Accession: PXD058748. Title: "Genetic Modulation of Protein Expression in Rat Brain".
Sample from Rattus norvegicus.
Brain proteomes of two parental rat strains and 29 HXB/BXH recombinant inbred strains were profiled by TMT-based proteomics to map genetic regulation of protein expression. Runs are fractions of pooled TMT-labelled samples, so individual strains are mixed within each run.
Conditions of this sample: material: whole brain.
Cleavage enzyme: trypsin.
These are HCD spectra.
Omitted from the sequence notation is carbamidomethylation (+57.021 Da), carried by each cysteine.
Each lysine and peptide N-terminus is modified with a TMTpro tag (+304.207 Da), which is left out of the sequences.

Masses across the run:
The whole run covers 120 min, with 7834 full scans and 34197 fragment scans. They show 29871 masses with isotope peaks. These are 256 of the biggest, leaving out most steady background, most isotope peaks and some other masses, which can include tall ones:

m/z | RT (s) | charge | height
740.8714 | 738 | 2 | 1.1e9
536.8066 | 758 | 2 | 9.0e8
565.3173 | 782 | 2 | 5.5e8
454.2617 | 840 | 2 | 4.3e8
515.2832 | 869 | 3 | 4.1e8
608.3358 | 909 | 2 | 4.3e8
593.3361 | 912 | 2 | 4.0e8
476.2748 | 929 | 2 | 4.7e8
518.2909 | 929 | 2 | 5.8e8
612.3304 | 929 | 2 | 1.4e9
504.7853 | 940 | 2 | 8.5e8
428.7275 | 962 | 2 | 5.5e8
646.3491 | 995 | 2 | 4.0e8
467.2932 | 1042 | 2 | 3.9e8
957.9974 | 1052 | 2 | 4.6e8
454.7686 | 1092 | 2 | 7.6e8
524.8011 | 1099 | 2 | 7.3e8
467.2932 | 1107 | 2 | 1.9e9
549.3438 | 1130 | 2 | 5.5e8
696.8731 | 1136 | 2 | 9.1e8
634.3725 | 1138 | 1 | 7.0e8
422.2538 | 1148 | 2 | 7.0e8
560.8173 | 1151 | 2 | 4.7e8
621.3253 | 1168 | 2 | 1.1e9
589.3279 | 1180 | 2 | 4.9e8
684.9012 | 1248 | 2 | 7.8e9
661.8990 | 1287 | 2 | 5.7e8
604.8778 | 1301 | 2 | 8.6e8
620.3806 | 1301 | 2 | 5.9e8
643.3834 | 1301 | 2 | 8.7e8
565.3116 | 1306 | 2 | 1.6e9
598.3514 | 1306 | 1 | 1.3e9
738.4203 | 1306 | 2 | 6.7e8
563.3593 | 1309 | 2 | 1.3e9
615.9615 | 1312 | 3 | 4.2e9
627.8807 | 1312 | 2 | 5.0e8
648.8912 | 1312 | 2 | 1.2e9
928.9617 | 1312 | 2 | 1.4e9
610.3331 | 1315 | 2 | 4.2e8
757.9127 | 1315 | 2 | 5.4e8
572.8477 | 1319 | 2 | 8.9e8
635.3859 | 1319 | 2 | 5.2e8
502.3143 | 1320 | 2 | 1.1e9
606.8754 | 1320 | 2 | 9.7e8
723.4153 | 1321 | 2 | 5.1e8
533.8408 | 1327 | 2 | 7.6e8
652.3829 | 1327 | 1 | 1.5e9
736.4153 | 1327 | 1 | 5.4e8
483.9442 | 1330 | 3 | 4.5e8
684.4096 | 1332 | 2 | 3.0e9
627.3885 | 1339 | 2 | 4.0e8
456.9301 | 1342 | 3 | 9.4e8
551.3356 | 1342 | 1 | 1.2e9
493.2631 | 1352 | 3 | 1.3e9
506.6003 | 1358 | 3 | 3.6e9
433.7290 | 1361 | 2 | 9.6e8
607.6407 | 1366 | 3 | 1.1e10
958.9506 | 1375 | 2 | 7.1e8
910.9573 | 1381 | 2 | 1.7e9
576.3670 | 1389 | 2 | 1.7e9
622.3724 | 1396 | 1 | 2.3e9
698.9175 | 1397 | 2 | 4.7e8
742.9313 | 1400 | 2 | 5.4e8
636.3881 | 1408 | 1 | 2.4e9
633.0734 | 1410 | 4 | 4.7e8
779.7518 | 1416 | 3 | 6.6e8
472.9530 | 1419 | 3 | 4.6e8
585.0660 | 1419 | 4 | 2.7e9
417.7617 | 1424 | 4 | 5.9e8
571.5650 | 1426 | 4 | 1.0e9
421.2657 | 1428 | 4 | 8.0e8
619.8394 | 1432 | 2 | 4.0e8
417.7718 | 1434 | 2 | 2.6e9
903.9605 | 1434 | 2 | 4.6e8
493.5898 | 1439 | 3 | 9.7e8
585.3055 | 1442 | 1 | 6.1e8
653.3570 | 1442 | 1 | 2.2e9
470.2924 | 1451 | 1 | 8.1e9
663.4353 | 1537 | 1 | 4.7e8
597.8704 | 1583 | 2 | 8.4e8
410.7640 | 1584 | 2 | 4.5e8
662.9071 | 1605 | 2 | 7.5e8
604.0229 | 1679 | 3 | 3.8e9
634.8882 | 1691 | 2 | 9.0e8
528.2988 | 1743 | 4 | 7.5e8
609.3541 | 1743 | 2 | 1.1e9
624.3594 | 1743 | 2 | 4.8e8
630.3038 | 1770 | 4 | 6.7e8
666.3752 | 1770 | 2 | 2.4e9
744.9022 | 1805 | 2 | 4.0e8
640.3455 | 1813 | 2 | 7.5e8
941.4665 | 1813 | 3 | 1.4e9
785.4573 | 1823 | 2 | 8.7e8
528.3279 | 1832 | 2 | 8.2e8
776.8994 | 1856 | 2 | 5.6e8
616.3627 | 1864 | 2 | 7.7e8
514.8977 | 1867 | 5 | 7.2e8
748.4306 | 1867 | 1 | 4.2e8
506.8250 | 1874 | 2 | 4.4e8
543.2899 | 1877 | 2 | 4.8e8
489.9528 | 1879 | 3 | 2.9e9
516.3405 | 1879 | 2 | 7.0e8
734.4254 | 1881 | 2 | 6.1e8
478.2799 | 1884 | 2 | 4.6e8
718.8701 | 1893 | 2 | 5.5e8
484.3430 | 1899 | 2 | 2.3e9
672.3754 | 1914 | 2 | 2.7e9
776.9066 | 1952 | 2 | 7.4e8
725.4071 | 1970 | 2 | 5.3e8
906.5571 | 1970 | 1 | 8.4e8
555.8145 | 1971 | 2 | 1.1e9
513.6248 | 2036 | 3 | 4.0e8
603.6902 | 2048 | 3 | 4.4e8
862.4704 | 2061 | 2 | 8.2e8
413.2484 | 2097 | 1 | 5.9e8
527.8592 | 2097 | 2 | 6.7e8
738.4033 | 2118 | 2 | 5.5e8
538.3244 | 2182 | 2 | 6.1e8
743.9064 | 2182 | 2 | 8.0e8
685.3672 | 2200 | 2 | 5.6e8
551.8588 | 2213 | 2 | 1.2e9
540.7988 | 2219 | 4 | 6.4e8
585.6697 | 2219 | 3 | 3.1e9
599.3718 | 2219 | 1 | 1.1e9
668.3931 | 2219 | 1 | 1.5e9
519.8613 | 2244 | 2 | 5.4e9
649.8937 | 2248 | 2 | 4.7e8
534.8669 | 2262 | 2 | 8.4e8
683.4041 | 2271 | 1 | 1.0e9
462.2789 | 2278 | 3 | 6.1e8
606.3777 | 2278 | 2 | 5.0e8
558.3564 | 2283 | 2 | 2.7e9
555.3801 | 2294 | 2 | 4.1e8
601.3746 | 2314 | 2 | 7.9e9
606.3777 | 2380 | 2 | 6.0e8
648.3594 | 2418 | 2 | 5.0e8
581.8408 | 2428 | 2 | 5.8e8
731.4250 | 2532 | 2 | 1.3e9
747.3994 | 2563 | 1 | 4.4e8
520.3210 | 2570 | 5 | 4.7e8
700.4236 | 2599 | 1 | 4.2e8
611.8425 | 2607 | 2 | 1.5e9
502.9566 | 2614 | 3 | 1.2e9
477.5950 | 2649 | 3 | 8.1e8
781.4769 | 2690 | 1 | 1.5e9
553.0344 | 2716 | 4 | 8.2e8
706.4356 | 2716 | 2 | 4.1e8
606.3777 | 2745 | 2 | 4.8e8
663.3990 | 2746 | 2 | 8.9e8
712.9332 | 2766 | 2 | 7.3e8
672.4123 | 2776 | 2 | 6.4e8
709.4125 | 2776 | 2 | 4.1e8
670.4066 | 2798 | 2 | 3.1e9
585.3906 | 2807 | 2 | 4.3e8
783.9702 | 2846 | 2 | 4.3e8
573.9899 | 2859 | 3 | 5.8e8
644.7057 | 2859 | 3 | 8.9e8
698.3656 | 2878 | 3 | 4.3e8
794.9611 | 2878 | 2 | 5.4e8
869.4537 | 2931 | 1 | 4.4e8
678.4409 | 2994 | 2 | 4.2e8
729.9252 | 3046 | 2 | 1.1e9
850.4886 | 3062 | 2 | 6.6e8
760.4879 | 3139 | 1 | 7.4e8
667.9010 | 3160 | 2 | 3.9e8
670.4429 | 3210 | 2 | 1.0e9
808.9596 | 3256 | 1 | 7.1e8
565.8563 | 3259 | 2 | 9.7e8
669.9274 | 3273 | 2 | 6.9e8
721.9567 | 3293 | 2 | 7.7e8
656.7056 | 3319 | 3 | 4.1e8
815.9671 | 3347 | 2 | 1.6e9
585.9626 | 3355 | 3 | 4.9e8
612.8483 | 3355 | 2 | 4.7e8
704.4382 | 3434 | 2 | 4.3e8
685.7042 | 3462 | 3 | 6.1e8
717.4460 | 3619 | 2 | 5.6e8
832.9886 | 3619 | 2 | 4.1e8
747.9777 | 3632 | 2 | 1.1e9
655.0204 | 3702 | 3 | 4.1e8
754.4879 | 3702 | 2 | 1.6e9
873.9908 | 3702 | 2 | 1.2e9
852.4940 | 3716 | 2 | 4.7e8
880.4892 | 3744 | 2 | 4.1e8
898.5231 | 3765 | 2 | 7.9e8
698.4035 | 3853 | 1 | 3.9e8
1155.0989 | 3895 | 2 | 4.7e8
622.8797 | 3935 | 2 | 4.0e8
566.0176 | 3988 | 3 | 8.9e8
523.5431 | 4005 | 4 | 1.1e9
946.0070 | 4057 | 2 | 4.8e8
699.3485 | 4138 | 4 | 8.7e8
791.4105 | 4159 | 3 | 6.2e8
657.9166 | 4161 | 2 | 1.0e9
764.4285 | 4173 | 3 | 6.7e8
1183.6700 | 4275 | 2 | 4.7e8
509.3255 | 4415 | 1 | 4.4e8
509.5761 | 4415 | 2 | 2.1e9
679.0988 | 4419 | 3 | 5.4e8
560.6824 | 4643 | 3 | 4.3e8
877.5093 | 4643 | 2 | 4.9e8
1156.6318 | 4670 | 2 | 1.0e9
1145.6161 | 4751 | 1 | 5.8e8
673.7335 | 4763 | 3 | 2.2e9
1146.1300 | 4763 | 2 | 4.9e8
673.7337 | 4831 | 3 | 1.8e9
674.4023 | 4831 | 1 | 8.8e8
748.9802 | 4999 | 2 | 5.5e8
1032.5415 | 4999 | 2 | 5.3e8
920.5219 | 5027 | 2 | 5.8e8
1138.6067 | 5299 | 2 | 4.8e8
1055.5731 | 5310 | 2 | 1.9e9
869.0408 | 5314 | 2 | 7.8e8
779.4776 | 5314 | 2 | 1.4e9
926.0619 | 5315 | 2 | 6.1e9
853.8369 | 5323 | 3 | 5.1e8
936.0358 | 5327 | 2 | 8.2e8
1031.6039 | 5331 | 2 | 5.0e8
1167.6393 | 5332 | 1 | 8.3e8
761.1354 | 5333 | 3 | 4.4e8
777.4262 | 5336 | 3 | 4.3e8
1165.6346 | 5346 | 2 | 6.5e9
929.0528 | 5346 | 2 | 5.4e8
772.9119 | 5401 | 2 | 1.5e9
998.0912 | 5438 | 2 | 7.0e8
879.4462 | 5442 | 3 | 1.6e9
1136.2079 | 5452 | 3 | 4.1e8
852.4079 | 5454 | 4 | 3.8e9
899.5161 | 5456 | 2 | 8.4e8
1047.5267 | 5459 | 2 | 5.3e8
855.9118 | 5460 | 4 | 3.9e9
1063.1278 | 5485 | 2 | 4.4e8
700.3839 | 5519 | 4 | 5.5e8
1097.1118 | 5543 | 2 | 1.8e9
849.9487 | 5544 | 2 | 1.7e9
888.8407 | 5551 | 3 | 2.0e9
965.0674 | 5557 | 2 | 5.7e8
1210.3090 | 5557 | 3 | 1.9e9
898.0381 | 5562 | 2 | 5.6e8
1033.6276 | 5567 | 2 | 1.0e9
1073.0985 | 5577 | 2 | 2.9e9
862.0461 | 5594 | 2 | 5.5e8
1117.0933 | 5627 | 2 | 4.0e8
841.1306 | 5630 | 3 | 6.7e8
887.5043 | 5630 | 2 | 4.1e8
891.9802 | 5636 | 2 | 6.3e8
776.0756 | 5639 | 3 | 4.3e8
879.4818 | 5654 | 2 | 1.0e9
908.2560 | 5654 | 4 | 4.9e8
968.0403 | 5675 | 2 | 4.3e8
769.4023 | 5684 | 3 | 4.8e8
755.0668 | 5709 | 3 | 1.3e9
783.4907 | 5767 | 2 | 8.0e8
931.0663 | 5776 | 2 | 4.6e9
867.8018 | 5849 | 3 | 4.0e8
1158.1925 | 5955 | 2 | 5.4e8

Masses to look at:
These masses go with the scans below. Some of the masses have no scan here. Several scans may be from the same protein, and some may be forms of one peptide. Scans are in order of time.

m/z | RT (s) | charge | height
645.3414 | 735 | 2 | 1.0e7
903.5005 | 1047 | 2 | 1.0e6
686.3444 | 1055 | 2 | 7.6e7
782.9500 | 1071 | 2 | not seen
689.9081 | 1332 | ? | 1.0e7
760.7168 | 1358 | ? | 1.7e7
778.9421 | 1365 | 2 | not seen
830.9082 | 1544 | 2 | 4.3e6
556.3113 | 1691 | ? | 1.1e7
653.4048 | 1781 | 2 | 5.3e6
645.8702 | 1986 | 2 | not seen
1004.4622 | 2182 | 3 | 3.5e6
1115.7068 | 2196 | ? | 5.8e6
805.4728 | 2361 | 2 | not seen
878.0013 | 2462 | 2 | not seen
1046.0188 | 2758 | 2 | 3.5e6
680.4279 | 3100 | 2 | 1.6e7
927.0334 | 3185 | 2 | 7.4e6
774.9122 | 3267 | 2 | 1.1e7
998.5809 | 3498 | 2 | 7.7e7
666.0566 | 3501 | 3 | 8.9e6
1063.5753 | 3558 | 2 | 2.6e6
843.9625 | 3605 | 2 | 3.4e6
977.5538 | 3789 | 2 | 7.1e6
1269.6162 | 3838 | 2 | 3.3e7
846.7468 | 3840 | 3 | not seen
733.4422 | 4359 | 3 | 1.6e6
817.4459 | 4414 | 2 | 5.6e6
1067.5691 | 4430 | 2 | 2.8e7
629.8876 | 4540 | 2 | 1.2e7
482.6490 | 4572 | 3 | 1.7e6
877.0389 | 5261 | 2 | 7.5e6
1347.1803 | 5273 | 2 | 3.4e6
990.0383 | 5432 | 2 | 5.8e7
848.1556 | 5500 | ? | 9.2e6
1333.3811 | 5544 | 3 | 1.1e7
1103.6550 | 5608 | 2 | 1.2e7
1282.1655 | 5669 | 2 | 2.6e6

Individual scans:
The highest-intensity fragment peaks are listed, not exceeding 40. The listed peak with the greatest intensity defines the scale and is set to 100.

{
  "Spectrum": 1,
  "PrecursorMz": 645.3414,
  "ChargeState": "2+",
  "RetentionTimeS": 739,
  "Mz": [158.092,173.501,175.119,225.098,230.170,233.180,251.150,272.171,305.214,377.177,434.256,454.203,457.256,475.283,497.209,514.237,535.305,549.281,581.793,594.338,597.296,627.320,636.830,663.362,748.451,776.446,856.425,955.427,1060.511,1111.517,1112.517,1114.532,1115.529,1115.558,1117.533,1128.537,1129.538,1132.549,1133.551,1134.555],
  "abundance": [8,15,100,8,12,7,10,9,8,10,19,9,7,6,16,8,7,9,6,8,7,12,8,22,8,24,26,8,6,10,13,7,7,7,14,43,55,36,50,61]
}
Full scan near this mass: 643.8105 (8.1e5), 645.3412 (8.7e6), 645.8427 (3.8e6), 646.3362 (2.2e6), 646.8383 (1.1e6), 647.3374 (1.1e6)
Ion assignments:
y1 175.119
y3 377.177
y4 514.237
y5 627.320
y7 856.425
b1 434.256
b2 535.305
b3 663.362
b4 776.446
b5++ 457.256
b7 1115.558
y1-NH3 158.092
y4-NH3 497.209
b7-H2O++ 549.281
a4 748.451
precursor-NH3++ 636.830
HS internal 225.098
LH internal 251.150
whole tag 305.214
Best candidate: ETQLHSDR
Conf.: 0.99

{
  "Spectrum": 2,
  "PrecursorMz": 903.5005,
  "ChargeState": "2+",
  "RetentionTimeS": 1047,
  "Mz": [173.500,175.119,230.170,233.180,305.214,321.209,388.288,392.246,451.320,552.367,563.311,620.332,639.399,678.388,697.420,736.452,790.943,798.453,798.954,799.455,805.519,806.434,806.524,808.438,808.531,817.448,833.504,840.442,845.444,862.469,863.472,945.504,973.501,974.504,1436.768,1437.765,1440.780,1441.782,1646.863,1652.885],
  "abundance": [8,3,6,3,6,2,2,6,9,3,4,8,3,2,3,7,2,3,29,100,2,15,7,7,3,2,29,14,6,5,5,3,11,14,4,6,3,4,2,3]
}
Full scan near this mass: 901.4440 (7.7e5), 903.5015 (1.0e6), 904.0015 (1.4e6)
Ion assignments:
y1 451.320
y2 552.367
y3 639.399
y4 736.452
y5 833.504
b1 392.246
b4 563.311
b5 620.332
b7 845.444
b8 973.501
a7 817.448
a8 945.504
whole tag 305.214
b8 13C 974.504
Best candidate: SGGGGPQQPPSTK
Conf.: 0.99

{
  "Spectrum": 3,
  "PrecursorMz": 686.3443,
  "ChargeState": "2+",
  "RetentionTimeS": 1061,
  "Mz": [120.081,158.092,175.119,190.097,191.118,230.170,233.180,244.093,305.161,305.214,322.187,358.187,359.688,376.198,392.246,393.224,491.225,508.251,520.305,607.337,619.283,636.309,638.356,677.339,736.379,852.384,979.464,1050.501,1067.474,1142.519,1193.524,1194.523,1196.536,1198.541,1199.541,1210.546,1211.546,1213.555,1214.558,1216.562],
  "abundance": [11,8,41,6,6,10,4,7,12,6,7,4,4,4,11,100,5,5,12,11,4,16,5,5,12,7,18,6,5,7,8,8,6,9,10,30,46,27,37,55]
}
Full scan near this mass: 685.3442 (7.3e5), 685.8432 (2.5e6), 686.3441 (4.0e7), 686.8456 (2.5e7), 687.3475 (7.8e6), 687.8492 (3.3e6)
Ion assignments:
y1 175.119
y2 322.187
y3 393.224
y4 508.251
y5 636.309
y7 852.384
b1 392.246
b2 520.305
b3 607.337
b4 736.379
b6 979.464
b7 1050.501
y1-NH3 158.092
y2-NH3 305.161
y3-NH3 376.198
y4-NH3 491.225
y5-NH3 619.283
precursor-H2O++ 677.339
QD internal 244.093
F immonium 120.081
whole tag 305.214
Best candidate: SQSEQDAFR
Conf.: 0.99

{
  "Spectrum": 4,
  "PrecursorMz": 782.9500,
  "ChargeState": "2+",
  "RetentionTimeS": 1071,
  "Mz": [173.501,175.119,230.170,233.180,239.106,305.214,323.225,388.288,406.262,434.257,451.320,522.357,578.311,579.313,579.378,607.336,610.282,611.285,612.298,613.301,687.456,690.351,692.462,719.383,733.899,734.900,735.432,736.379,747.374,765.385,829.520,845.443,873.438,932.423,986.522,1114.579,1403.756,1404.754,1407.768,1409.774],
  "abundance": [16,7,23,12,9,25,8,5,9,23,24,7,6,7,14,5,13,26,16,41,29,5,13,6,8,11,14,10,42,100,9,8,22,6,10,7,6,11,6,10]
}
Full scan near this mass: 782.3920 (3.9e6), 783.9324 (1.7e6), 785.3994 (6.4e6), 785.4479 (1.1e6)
Ion assignments:
y1 451.320
y2 579.378
y3 692.462
y4 829.520
b1 406.262
b3 607.336
b4 736.379
b5 873.438
b6 986.522
b7 1114.579
a5 845.443
whole tag 305.214
Best candidate: TSNEHLQK
Conf.: 0.99

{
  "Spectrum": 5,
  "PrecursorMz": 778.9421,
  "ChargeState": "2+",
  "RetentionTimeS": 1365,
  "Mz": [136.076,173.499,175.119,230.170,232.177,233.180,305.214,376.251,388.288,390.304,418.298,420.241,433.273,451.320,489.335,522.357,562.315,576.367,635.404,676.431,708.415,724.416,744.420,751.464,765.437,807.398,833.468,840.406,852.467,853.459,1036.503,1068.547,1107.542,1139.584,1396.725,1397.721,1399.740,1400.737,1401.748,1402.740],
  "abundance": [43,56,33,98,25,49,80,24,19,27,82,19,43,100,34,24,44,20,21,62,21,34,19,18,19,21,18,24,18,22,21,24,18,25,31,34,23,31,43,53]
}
Ion assignments:
y1 451.320
y4 724.416
y5 853.459
y7 1068.547
y8 1139.584
b1 418.298
b2 489.335
b3 576.367
b5 833.468
a1 390.304
whole tag 305.214
Best candidate: LASQEGSEK
Conf.: 0.99

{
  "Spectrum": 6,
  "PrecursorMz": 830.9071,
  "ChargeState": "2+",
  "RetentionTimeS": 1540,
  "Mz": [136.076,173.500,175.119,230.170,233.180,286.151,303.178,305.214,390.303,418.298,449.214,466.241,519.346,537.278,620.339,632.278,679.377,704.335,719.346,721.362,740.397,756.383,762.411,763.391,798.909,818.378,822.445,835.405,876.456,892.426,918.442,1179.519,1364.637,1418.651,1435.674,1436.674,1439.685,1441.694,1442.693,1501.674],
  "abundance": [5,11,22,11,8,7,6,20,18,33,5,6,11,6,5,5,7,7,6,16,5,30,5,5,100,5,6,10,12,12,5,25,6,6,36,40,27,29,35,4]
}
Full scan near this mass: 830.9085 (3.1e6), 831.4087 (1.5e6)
Ion assignments:
y1 175.119
y2 303.178
y3 466.241
y4 537.278
y6 721.362
y7 835.405
b1 418.298
b2 519.346
b3 679.377
y2-NH3 286.151
y3-NH3 449.214
y6-NH3 704.335
y7-NH3 818.378
y8-CH4SO 918.442
y10-CH4SO 1179.519
b4-CH4SO 762.411
b5-CH4SO 876.456
a1 390.303
precursor-CH4SO++ 798.909
Y immonium 136.076
whole tag 305.214
Best candidate: ITCM(ox)NPSAYQR
Conf.: 0.99

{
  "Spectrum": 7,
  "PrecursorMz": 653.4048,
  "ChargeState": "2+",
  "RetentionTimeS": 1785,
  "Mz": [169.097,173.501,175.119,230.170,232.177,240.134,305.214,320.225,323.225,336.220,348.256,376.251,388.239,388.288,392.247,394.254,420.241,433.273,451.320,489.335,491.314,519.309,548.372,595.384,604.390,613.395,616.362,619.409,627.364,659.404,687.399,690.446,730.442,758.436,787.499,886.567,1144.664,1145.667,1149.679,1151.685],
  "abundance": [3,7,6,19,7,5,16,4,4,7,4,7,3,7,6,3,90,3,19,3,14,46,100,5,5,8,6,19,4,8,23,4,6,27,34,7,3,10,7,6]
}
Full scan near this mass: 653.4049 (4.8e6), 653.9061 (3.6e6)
Ion assignments:
y1 451.320
y3 619.409
y4 690.446
y5 787.499
y5++ 394.254
y6 886.567
b1 420.241
b2 519.309
b3 616.362
b4 687.399
a1 392.247
a2 491.314
a4 659.404
PA internal 169.097
APA internal 240.134
whole tag 305.214
Best candidate: DVPAPAK
Conf.: 0.30
Runners-up: VDPAPAK (0.25); VDPAAPK (0.20); something unlisted (0.25)
The peaks leave doubt about the order of one residue pair.

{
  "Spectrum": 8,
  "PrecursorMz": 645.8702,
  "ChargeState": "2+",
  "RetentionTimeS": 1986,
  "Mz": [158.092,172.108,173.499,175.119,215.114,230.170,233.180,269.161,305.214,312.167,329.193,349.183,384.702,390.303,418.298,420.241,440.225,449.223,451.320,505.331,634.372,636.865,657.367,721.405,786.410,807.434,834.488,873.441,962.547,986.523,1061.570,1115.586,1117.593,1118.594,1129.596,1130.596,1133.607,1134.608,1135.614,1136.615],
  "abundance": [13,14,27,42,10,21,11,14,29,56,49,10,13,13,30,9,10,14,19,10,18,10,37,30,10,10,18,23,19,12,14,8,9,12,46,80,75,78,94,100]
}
Ion assignments:
y1 175.119
y3 329.193
y6 657.367
y7 786.410
y8 873.441
b1 418.298
b2 505.331
b3 634.372
b4 721.405
b5 834.488
b6 962.547
y1-NH3 158.092
y2-NH3 215.114
y3-NH3 312.167
y4-NH3 440.225
y7-H2O++ 384.702
a1 390.303
precursor-H2O++ 636.865
whole tag 305.214
Best candidate: LSESLQPGR
Conf.: 0.99

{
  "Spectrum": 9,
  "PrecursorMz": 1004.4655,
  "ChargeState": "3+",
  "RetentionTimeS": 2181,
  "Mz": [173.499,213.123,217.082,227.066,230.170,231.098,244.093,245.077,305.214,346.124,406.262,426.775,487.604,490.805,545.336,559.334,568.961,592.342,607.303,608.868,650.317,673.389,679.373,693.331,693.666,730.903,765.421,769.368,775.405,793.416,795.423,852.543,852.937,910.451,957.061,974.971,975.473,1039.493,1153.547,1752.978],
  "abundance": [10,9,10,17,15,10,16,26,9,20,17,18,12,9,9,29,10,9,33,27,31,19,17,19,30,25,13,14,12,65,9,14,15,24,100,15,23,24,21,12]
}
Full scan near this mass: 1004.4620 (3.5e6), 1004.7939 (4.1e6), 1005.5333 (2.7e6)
Ion assignments:
b2 852.543
b2++ 426.775
b3++ 490.805
b4++ 559.334
b5++ 608.868
b6++ 673.389
b7++ 730.903
b8++ 795.423
b9++ 852.937
b10++ 910.451
b11++ 974.971
b12++ 1039.493
b14++ 1153.547
y2-H2O 244.093
y2-NH3 245.077
TED internal 346.124
whole tag 305.214
b11++ 13C 975.473
Best candidate: KDQHVEDEDDEELDVTEDEN
Conf.: 0.99

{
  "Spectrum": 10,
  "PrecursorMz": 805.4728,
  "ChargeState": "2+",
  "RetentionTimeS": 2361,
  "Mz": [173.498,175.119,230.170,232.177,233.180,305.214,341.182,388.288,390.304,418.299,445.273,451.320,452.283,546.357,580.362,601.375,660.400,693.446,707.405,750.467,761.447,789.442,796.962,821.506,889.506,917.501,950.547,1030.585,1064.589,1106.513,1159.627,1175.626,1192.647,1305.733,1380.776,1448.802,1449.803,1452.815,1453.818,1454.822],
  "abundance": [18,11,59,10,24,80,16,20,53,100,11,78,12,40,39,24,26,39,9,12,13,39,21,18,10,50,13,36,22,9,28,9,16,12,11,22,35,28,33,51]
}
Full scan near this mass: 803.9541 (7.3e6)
Ion assignments:
y1 451.320
y2 580.362
y3 693.446
y4 821.506
y5 950.547
y6 1064.589
y7 1192.647
b1 418.299
b2 546.357
b3 660.400
b4 789.442
b5 917.501
b6 1030.585
b7 1159.627
y7-NH3 1175.626
a1 390.304
a4 761.447
a5 889.506
precursor-NH3++ 796.962
whole tag 305.214
Best candidate: LQNEQLEK
Conf.: 0.99

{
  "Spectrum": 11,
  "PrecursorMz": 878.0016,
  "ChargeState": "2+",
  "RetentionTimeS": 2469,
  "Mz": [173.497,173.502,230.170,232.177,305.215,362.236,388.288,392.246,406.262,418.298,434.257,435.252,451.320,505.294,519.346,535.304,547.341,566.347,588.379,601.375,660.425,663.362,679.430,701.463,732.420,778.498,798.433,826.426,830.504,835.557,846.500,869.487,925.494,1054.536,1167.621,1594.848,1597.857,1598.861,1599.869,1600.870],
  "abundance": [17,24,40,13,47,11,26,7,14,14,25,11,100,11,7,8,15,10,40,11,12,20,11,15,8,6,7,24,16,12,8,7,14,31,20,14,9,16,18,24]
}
Ion assignments:
y1 451.320
y2 588.379
y3 701.463
y4 830.504
b1 406.262
b2 535.304
b3 663.362
b4 826.426
b5 925.494
b6 1054.536
b7 1167.621
a4 798.433
precursor-NH3++ 869.487
whole tag 305.215
Best candidate: TEQYVELHK
Conf.: 0.99

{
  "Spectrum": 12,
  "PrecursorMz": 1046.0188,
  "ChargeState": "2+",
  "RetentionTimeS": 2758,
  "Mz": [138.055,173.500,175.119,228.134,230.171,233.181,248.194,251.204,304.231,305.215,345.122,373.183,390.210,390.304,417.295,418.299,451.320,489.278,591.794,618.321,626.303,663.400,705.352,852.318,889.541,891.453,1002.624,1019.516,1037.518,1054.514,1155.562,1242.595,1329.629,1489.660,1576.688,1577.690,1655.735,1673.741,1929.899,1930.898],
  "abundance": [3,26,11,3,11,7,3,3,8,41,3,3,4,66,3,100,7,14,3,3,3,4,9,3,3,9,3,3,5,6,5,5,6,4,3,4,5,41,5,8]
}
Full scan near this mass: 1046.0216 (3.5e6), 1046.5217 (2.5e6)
Ion assignments:
y1 175.119
y3 390.210
y4 489.278
y5 618.321
y6 705.352
y8 891.453
y9 1054.514
y10 1155.562
y11 1242.595
y12 1329.629
y13 1489.660
y14 1576.688
y15 1673.741
b1 418.299
b7 1037.518
y3-NH3 373.183
y15-H2O 1655.735
b7-H2O 1019.516
a1 390.304
VQ internal 228.134
PSC internal 345.122
whole tag 305.215
y14 13C 1577.690
Best candidate: LPSCSSTYSVSEVQSR
Conf.: 0.99

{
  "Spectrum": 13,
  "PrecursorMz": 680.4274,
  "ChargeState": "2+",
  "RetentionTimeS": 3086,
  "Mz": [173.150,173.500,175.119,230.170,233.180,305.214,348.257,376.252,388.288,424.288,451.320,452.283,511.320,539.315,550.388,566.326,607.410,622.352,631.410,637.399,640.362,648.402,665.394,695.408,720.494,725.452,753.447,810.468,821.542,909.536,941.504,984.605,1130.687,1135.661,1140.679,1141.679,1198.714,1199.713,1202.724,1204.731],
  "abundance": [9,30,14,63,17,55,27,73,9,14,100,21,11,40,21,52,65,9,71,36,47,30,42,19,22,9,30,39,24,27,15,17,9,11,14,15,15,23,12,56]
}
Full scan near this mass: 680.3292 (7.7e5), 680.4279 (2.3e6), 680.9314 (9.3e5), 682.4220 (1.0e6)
Ion assignments:
y1 451.320
y2 550.388
y4 720.494
y5 821.542
y6 984.605
b1 376.252
b2 539.315
b3 640.362
b5 810.468
b6 909.536
b3-H2O 622.352
a1 348.257
a2 511.320
whole tag 305.214
Best candidate: AYTGIVK
Conf.: 0.65
Runners-up: AYGTIVK (0.10); something unlisted (0.25)
The peaks leave doubt about the order of one residue pair.

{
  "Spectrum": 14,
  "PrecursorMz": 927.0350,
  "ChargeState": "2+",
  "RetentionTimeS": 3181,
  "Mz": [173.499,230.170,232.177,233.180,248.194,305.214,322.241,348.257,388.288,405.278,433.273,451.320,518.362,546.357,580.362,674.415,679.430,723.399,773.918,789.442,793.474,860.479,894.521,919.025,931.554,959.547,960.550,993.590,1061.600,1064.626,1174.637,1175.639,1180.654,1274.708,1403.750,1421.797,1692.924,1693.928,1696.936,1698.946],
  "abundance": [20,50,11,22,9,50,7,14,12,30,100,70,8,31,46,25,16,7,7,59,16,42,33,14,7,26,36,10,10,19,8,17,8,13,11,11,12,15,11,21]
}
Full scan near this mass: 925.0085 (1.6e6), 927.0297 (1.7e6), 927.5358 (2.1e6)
Ion assignments:
y1 451.320
y2 580.362
y3 679.430
y4 793.474
y5 894.521
y6 993.590
y7 1064.626
b1 433.273
b2 546.357
b3 674.415
b4 789.442
b5 860.479
b6 959.547
b8 1174.637
a1 405.278
a2 518.362
a6 931.554
whole tag 305.214
Best candidate: QLQDAVTNVEK
Conf.: 0.99

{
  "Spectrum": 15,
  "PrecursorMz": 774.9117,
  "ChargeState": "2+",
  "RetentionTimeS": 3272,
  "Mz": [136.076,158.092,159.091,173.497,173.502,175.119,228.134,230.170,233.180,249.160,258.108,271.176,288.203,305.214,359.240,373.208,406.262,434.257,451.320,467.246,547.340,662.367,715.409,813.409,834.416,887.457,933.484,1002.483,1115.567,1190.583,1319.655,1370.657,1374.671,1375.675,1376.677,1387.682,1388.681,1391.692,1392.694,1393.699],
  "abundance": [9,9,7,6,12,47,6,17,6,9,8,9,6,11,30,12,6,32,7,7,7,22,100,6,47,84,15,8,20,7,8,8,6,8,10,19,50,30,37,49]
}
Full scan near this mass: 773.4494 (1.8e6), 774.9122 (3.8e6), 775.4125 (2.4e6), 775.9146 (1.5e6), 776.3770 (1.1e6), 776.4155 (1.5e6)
Ion assignments:
y1 175.119
y2 288.203
y3 359.240
y6 715.409
y8 887.457
y9 1002.483
y10 1115.567
b1 434.257
b2 547.340
b3 662.367
b5 834.416
b6 933.484
b8 1190.583
y1-NH3 158.092
y2-NH3 271.176
y7-NH3 813.409
a1 406.262
VQ internal 228.134
QE internal 258.108
whole tag 305.214
Best candidate: ELDGDVQEALR
Conf.: 0.99

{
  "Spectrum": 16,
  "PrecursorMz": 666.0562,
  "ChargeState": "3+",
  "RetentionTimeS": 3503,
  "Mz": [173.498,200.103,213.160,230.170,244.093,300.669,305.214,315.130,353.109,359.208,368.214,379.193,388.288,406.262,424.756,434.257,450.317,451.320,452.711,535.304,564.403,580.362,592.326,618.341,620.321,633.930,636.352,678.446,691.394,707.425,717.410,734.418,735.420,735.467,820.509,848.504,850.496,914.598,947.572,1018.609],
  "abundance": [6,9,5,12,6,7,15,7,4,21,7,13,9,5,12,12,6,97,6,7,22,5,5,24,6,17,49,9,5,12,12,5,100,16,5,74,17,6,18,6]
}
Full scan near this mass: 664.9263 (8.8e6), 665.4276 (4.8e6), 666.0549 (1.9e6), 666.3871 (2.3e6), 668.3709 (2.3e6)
Ion assignments:
y1 451.320
y2 564.403
y3 678.446
y4 735.467
y5 850.496
b1 434.257
b2 535.304
b3 636.352
b4 735.420
b5 848.504
b6 947.572
b7 1018.609
b3-H2O 618.341
b4-H2O 717.410
a1 406.262
a4 707.425
a5 820.509
AQ internal 200.103
VL internal 213.160
QD internal 244.093
AQD internal 315.130
whole tag 305.214
Best candidate: ETTVLVAQDGNIK
Conf.: 0.99

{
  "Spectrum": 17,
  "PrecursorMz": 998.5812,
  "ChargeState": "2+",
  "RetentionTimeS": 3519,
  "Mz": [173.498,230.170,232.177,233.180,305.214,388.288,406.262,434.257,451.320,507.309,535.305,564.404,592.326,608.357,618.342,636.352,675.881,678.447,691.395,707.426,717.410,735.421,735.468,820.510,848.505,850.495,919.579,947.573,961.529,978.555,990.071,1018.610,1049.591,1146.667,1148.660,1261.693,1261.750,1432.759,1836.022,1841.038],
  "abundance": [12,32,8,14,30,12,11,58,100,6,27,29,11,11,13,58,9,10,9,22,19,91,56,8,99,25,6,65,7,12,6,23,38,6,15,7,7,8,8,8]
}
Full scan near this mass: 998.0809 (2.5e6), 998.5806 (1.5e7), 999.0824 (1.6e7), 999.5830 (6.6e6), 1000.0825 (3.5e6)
The same neutral mass as scan 16, at another charge and at about the same time. Shared peaks include scan 16's b5, b6, b7, y1, y2, y3, y4 and y5.
Ion assignments:
y1 451.320
y2 564.404
y3 678.447
y4 735.468
y5 850.495
y6 978.555
y7 1049.591
y8 1148.660
y9 1261.750
b1 434.257
b2 535.305
b3 636.352
b4 735.421
b5 848.505
b6 947.573
b7 1018.610
b8 1146.667
b9 1261.693
b11 1432.759
y6-NH3 961.529
b3-H2O 618.342
b4-H2O 717.410
a1 406.262
a2 507.309
a3 608.357
a4 707.426
a5 820.510
a6 919.579
precursor-NH3++ 990.071
whole tag 305.214
Best candidate: ETTVLVAQDGNIK
Conf.: 0.99

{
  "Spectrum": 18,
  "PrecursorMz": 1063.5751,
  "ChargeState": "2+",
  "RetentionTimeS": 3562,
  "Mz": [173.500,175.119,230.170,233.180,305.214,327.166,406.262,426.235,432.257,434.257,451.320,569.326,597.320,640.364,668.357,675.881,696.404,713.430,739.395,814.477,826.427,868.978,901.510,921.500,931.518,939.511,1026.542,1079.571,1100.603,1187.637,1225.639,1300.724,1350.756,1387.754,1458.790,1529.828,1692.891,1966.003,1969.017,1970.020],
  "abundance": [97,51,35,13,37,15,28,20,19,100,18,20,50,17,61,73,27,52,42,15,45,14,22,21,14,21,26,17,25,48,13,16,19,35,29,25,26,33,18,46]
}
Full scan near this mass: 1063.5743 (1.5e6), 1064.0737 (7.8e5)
Ion assignments:
y1 175.119
y7 713.430
y8 814.477
y9 901.510
y11 1100.603
y12 1187.637
y13 1300.724
y14 1387.754
y15 1458.790
y16 1529.828
y17 1692.891
b1 434.257
b2 597.320
b3 668.357
b4 739.395
b5 826.427
b6 939.511
b7 1026.542
b9 1225.639
y7-NH3 696.404
b6-H2O 921.500
b8-H2O 1079.571
a1 406.262
a2 569.326
a3 640.364
PGTA internal 327.166
PGTAV internal 426.235
whole tag 305.214
Best candidate: EYAASLSAQSTPGTAVLR
Conf.: 0.99

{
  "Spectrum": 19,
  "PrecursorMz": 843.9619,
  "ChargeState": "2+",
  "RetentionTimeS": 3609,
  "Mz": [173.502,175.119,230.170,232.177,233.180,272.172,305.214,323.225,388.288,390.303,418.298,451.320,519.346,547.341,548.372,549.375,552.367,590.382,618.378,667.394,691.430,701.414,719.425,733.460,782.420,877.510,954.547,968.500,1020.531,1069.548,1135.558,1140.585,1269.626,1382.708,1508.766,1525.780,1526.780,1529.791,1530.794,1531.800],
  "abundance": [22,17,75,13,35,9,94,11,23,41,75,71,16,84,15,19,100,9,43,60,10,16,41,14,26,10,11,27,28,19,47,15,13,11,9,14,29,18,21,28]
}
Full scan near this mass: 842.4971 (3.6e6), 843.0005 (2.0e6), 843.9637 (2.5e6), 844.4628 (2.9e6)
Ion assignments:
y1 451.320
y2 552.367
y3 667.394
y4 782.420
y5 968.500
y6 1069.548
y7 1140.585
y8 1269.626
b1 418.298
b2 547.341
b3 618.378
b4 719.425
b6 1020.531
b7 1135.558
b4-H2O 701.414
a1 390.303
a2 519.346
a3 590.382
a4 691.430
whole tag 305.214
Best candidate: LEATWDDTK
Conf.: 0.99

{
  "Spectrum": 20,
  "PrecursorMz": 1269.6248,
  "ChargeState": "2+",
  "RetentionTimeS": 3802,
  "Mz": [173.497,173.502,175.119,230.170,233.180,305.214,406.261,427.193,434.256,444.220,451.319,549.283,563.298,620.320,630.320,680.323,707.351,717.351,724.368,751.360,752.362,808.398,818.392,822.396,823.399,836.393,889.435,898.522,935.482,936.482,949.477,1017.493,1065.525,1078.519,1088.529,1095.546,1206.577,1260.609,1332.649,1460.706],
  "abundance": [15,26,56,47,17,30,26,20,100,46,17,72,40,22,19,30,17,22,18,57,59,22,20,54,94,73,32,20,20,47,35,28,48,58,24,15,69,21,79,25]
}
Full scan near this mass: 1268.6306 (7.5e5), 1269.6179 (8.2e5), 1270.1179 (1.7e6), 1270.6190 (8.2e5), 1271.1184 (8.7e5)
Ion assignments:
y1 175.119
y4 444.220
y6 630.320
y7 717.351
y8 818.392
y9 889.435
y10 1017.493
y11 1088.529
y13 1332.649
y14 1460.706
b1 434.256
b2 563.298
b3 620.320
b4 707.351
b5 836.393
b6 949.477
b7 1078.519
b8 1206.577
y4-NH3 427.193
a1 406.261
a5 808.398
precursor-H2O++ 1260.609
whole tag 305.214
Best candidate: EEGSELEQPFAQATSSVGPDR
Conf.: 0.90

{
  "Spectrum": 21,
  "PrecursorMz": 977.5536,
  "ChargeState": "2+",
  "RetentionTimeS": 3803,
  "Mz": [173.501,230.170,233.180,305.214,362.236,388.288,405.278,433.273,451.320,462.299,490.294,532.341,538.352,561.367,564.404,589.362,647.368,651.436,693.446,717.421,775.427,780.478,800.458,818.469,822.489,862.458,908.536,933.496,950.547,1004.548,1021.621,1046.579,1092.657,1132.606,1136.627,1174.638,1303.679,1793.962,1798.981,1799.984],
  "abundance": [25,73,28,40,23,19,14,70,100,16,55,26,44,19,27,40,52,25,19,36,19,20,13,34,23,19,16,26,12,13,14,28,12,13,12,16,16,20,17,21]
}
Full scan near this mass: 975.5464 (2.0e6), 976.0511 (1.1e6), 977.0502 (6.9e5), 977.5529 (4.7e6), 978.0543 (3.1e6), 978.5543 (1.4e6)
Ion assignments:
y1 451.320
y2 564.404
y3 693.446
y4 822.489
y5 950.547
y6 1136.627
b1 362.236
b2 490.294
b3 589.362
b4 717.421
b5 818.469
b6 1004.548
b7 1132.606
b5-H2O 800.458
a2 462.299
a3 561.367
whole tag 305.214
Best candidate: GQVQTWQEELK
Conf.: 0.90

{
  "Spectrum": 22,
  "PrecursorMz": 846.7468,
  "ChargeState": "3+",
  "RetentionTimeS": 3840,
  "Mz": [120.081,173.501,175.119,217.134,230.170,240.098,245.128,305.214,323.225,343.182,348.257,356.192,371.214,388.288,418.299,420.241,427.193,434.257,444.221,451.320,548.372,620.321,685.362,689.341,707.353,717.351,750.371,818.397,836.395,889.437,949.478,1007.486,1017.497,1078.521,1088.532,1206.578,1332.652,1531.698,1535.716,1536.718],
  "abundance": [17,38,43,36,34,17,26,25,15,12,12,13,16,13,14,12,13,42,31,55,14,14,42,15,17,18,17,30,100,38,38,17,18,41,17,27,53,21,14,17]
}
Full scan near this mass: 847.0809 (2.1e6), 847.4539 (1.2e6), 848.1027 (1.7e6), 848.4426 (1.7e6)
The same neutral mass as scan 20, in a different charge state. The peaks in common include scan 20's y1, y4, y7, y8, y9, y10, y11 and y13.
Ion assignments:
y1 175.119
y4 444.221
y7 717.351
y8 818.397
y9 889.437
y10 1017.497
y11 1088.532
y13 1332.652
b1 434.257
b3 620.321
b4 707.353
b5 836.395
b6 949.478
b7 1078.521
b8 1206.578
y4-NH3 427.193
b4-H2O 689.341
PF-CO internal 217.134
PF internal 245.128
F immonium 120.081
whole tag 305.214
Best candidate: EEGSELEQPFAQATSSVGPDR
Conf.: 0.99

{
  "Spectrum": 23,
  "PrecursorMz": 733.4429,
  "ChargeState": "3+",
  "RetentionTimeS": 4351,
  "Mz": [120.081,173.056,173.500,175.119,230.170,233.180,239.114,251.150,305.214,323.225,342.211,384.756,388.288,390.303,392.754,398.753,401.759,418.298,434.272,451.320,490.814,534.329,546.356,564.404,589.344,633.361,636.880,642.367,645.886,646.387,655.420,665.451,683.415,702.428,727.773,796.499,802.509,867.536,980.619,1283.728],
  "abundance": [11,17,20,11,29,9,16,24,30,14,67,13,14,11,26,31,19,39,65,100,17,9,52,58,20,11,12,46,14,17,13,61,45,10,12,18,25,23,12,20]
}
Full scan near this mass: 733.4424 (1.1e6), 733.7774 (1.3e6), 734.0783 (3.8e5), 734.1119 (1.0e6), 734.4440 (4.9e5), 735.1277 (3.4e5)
Ion assignments:
y1 451.320
y2 564.404
y3 665.451
y4 802.509
y4++ 401.759
b1 418.298
b2 546.356
b3 683.415
b3++ 342.211
b4 796.499
b4++ 398.753
b5 867.536
b5++ 434.272
b6 980.619
b6++ 490.814
b7++ 534.329
b9 1283.728
b9++ 642.367
y4-H2O++ 392.754
b9-H2O++ 633.361
a1 390.303
a3 655.420
precursor-NH3+++ 727.773
HT internal 239.114
HL internal 251.150
whole tag 305.214
Best candidate: LQHLALSTDIHTIK
Conf.: 0.99

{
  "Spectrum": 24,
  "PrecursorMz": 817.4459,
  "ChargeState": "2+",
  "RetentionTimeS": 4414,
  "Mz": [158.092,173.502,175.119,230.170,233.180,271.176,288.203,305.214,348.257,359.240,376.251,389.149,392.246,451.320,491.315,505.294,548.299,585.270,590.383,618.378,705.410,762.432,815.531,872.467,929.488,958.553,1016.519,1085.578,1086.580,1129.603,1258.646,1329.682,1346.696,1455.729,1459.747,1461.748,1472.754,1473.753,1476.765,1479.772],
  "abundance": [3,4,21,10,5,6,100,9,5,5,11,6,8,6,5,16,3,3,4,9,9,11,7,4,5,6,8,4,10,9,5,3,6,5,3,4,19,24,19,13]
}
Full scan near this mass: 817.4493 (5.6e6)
Ion assignments:
y1 175.119
y2 288.203
y7 872.467
y8 929.488
y9 1016.519
y10 1129.603
y11 1258.646
b1 376.251
b2 505.294
b3 618.378
b4 705.410
b5 762.432
b7 958.553
b10 1346.696
y1-NH3 158.092
y2-NH3 271.176
a1 348.257
a3 590.383
CLD internal 389.149
PVCLD internal 585.270
whole tag 305.214
Best candidate: AELSGPVCLDLR
Conf.: 0.99

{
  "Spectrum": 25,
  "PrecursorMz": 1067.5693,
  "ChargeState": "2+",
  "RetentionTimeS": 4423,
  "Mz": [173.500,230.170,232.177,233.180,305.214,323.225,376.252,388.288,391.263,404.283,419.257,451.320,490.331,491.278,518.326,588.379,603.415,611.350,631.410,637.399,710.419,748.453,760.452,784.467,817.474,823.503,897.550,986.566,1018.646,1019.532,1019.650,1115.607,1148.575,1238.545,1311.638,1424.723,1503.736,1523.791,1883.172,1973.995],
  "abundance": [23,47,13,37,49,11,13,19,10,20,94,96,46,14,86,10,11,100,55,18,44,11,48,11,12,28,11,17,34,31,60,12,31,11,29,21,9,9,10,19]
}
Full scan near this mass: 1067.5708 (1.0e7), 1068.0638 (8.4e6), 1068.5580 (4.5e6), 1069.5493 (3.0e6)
Ion assignments:
y1 451.320
y2 611.350
y3 710.419
y4 823.503
y5 986.566
y6 1115.607
y10 1503.736
b1 419.257
b2 518.326
b3 631.410
b4 760.452
b5 817.474
b7 1019.532
b8 1148.575
b9 1311.638
b10 1424.723
b11 1523.791
a1 391.263
a2 490.331
a3 603.415
whole tag 305.214
Best candidate: NVLEGSDEYLVCK
Conf.: 0.99

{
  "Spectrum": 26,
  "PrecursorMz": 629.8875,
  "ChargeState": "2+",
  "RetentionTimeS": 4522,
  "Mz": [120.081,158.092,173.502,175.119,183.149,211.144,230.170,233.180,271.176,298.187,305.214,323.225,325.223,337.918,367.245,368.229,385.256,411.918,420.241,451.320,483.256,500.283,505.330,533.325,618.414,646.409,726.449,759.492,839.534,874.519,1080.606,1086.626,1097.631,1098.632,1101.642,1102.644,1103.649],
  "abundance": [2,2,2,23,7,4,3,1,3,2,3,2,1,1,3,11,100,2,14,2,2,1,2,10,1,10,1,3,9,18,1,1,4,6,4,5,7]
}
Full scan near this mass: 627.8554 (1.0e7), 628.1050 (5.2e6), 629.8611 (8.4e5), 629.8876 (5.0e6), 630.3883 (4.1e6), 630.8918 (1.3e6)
Ion assignments:
y1 175.119
y3 385.256
y4 500.283
y6 726.449
y7 839.534
b1 420.241
b2 533.325
b3 646.409
b4 759.492
b5 874.519
y1-NH3 158.092
y2-NH3 271.176
y3-H2O 367.245
y3-NH3 368.229
y4-NH3 483.256
a2 505.330
a3 618.414
PI-CO internal 183.149
PI internal 211.144
whole tag 305.214
Best candidate: DILIDPIR
Conf.: 0.99

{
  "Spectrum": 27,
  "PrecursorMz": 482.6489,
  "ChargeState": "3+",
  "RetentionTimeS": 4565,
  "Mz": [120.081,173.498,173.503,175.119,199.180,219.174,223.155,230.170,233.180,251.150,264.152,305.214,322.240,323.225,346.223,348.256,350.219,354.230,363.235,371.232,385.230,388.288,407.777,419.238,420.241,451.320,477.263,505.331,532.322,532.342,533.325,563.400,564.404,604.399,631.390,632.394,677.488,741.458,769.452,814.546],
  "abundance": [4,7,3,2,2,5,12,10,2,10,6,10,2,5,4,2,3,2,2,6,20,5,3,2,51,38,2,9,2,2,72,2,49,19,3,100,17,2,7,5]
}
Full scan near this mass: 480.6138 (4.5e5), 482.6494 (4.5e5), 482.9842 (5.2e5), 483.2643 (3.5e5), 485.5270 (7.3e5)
Ion assignments:
y1 451.320
y2 564.404
y3 677.488
y4 814.546
y4++ 407.777
b1 420.241
b2 533.325
b3 632.394
b4 769.452
b4++ 385.230
a2 505.331
a3 604.399
a4 741.458
HL-CO internal 223.155
HL internal 251.150
LVH internal 350.219
whole tag 305.214
Best candidate: DLVHLLK
Conf.: 0.50
Runners-up: DIVHILK (0.50)
These differ only by I and L, which have the same mass.

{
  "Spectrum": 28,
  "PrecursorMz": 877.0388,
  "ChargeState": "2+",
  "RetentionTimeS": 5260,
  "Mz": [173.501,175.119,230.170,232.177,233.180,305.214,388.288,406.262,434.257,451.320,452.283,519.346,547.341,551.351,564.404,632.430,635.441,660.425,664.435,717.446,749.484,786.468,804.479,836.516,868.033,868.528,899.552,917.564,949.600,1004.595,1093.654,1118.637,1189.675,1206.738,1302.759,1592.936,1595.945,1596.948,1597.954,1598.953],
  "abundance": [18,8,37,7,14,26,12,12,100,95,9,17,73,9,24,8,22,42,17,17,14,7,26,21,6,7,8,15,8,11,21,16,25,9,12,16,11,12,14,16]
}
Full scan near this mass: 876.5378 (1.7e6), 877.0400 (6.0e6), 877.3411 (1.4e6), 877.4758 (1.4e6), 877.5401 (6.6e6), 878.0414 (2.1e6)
Ion assignments:
y1 451.320
y2 564.404
y3 635.441
y4 749.484
y5 836.516
y6 949.600
y8 1093.654
y9 1206.738
b1 434.257
b2 547.341
b3 660.425
b4 717.446
b5 804.479
b6 917.564
b7 1004.595
b8 1118.637
b9 1189.675
b10 1302.759
b5-H2O 786.468
b6-H2O 899.552
a1 406.262
a2 519.346
a3 632.430
precursor-H2O++ 868.033
precursor-NH3++ 868.528
whole tag 305.214
Best candidate: EIIGSLSNAIK
Conf.: 0.99

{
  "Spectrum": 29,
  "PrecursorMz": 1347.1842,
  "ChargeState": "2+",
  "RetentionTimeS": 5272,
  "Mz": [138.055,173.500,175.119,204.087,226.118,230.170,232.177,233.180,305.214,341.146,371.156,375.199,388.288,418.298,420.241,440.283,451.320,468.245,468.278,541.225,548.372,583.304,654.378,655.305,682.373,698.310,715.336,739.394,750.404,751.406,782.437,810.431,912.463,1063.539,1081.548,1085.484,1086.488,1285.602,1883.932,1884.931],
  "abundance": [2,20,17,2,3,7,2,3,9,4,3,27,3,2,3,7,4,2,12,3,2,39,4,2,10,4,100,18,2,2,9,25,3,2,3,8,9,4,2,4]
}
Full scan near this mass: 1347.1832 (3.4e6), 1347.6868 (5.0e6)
Ion assignments:
y1 175.119
y3 375.199
y6 715.336
y10 1085.484
y12 1285.602
y18 1883.932
b1 468.278
b2 583.304
b3 682.373
b4 739.394
b5 810.431
b8 1081.548
y6-NH3 698.310
b8-H2O 1063.539
a1 440.283
a3 654.378
a5 782.437
PQ internal 226.118
DPQ internal 341.146
PGTD internal 371.156
PQDAE internal 541.225
whole tag 305.214
y10 13C 1086.488
y18 13C 1884.931
Best candidate: YDVGAPSSITISLPGTDPQDAER
Conf.: 0.99

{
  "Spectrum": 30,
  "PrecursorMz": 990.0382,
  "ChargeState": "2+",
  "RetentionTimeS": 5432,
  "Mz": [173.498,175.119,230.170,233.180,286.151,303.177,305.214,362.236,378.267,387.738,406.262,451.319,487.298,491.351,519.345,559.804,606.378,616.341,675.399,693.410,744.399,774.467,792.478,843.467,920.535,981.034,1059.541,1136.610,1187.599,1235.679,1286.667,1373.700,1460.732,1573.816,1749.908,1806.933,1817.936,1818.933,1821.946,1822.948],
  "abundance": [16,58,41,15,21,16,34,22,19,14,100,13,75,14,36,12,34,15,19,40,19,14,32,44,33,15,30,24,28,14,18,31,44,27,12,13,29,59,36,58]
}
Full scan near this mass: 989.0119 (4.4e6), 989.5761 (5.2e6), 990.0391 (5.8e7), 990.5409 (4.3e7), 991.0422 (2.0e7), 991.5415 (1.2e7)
Ion assignments:
y1 175.119
y2 303.177
y4 487.298
y5 616.341
y6 744.399
y7 843.467
y9 1059.541
y10 1187.599
y11 1286.667
y12 1373.700
y13 1460.732
y14 1573.816
b1 406.262
b2 519.345
b3 606.378
b4 693.410
b5 792.478
b6 920.535
b8 1136.610
b9 1235.679
y2-NH3 286.151
b4-H2O 675.399
b5-H2O 774.467
a1 378.267
a2 491.351
precursor-H2O++ 981.034
whole tag 305.214
Best candidate: TLSSVQSEVQEALQR
Conf.: 0.99

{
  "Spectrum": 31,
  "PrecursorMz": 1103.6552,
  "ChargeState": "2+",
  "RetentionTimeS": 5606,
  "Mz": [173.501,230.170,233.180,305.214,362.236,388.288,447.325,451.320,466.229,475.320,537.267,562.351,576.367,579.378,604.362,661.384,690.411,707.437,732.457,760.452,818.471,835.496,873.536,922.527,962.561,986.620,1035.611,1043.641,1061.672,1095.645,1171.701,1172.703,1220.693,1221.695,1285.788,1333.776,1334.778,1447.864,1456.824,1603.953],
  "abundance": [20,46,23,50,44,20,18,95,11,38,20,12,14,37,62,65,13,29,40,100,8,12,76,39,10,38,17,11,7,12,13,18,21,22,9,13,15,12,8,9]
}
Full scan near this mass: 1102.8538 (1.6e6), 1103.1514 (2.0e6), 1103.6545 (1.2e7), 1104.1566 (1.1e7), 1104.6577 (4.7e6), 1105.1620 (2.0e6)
Ion assignments:
y1 451.320
y2 579.378
y3 707.437
y4 835.496
y5 922.527
y6 1035.611
y8 1220.693
y9 1333.776
b1 362.236
b2 475.320
b3 604.362
b4 661.384
b5 760.452
b6 873.536
b7 986.620
b8 1043.641
b9 1171.701
y2-NH3 562.351
y3-NH3 690.411
y4-NH3 818.471
a2 447.325
a3 576.367
a5 732.457
whole tag 305.214
b9 13C 1172.703
y8 13C 1221.695
y9 13C 1334.778
Best candidate: GLEGVILGQLSQQQK
Conf.: 0.99

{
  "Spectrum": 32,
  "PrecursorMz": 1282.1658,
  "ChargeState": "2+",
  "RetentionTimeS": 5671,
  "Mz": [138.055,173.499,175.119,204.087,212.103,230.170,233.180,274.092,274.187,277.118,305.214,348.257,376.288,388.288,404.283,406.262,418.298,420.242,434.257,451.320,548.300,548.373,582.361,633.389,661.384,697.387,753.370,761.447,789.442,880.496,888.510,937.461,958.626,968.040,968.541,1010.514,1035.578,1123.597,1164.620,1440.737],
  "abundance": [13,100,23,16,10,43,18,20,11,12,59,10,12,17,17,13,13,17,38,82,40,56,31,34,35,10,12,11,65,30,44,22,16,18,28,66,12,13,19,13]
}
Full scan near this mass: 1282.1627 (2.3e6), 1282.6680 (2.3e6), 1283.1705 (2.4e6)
Ion assignments:
y1 451.320
y2 582.361
y3 697.387
y6 1010.514
y7 1123.597
b1 434.257
b2 548.300
b3 661.384
b4 789.442
b5 888.510
b6 1035.578
b7 1164.620
b9 1440.737
a1 406.262
a3 633.389
a4 761.447
FE internal 277.118
whole tag 305.214
Best candidate: ENIQVFEFELPSEDMK
Conf.: 0.99

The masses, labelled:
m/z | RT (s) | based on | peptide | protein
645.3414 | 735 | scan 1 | ETQLHSDR | Syne1
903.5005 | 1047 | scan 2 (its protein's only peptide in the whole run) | SGGGGPQQPPSTK | Mast4 (rests on one peptide)
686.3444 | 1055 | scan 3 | SQSEQDAFR | Homer1
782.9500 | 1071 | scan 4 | TSNEHLQK | Tpr
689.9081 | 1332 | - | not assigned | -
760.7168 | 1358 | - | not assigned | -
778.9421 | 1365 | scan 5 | LASQEGSEK | Syne1
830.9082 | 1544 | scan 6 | ITCM(ox)NPSAYQR | Vcan
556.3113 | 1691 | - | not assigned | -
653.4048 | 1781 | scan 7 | DVPAPAK (only a guess) | -
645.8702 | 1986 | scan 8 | LSESLQPGR | Syne1
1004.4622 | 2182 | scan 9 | KDQHVEDEDDEELDVTEDEN | Cibar1
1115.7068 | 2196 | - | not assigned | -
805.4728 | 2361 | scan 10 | LQNEQLEK | Tpr
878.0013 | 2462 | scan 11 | TEQYVELHK | Gphn (or a close relative)
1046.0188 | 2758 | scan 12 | LPSCSSTYSVSEVQSR | Gphn
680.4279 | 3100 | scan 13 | AYTGIVK (uncertain) | -
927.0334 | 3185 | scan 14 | QLQDAVTNVEK | Cibar1
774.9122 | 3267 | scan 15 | ELDGDVQEALR | Syne1
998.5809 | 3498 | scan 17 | ETTVLVAQDGNIK | Vcan
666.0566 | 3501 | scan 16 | ETTVLVAQDGNIK | Vcan
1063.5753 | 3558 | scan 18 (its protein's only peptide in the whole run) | EYAASLSAQSTPGTAVLR | Dchs1 (rests on one peptide)
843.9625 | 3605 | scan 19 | LEATWDDTK | Syne1
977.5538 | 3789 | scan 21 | GQVQTWQEELK | Syne1
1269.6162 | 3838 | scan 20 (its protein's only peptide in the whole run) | EEGSELEQPFAQATSSVGPDR | Safb (rests on one peptide)
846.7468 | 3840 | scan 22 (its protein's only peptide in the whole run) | EEGSELEQPFAQATSSVGPDR | Safb (rests on one peptide)
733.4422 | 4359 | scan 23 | LQHLALSTDIHTIK | Syne1
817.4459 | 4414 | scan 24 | AELSGPVCLDLR | Syne1
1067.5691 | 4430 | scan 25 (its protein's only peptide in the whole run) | NVLEGSDEYLVCK | Igh-6 (rests on one peptide)
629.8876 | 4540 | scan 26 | DILIDPIR | Ddx42
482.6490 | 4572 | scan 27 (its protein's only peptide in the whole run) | DLVHLLK (I or L uncertain) | Ly75 (rests on one peptide)
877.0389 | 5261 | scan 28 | EIIGSLSNAIK | Fcho2
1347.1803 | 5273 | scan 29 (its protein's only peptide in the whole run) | YDVGAPSSITISLPGTDPQDAER | Tmem115 (rests on one peptide)
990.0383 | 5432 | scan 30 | TLSSVQSEVQEALQR | Tpr
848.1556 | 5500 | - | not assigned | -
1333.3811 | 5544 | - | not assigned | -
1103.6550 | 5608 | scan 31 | GLEGVILGQLSQQQK | Syne1
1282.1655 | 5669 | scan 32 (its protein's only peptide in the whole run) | ENIQVFEFELPSEDMK | Akr1c19 (rests on one peptide)

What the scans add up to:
- Scans 1, 5, 8, 15, 19, 21, 23, 24 and 31: 9 peptides of Spectrin repeat containing nuclear envelope protein 1 (Syne1, A0ABK0LEP2). These scans cover residues 1038-1046, 1530-1544, 2051-2059, 4844-4854, 4893-4904, 4960-4970, 5989-5997, 6662-6669 and 8489-8502 of its 8820 residues.
- Scans 4, 10 and 30: 3 peptides of Nucleoprotein TPR (Tpr, F1MA98). These scans cover residues 245-252, 692-699 and 1039-1053 of its 2360 residues.
- Scans 6, 16 and 17: 2 peptides of Versican core protein (Fragments) (Vcan, Q9ERB4). These scans cover residues 80-92 and 2692-2702 of its 2738 residues.
- Scans 9 and 14: 2 peptides of CBY1 interacting BAR domain containing 1 (Cibar1, D3ZP87). These scans cover residues 84-94 and 363-382 of its 382 residues.
- Scans 11 and 12: 2 peptides of Isoform 4 of Gephyrin (Gphn, Q03555-5). These scans cover residues 304-319 and 743-751 of its 763 residues. 1 of the peptides could also come from a close relative.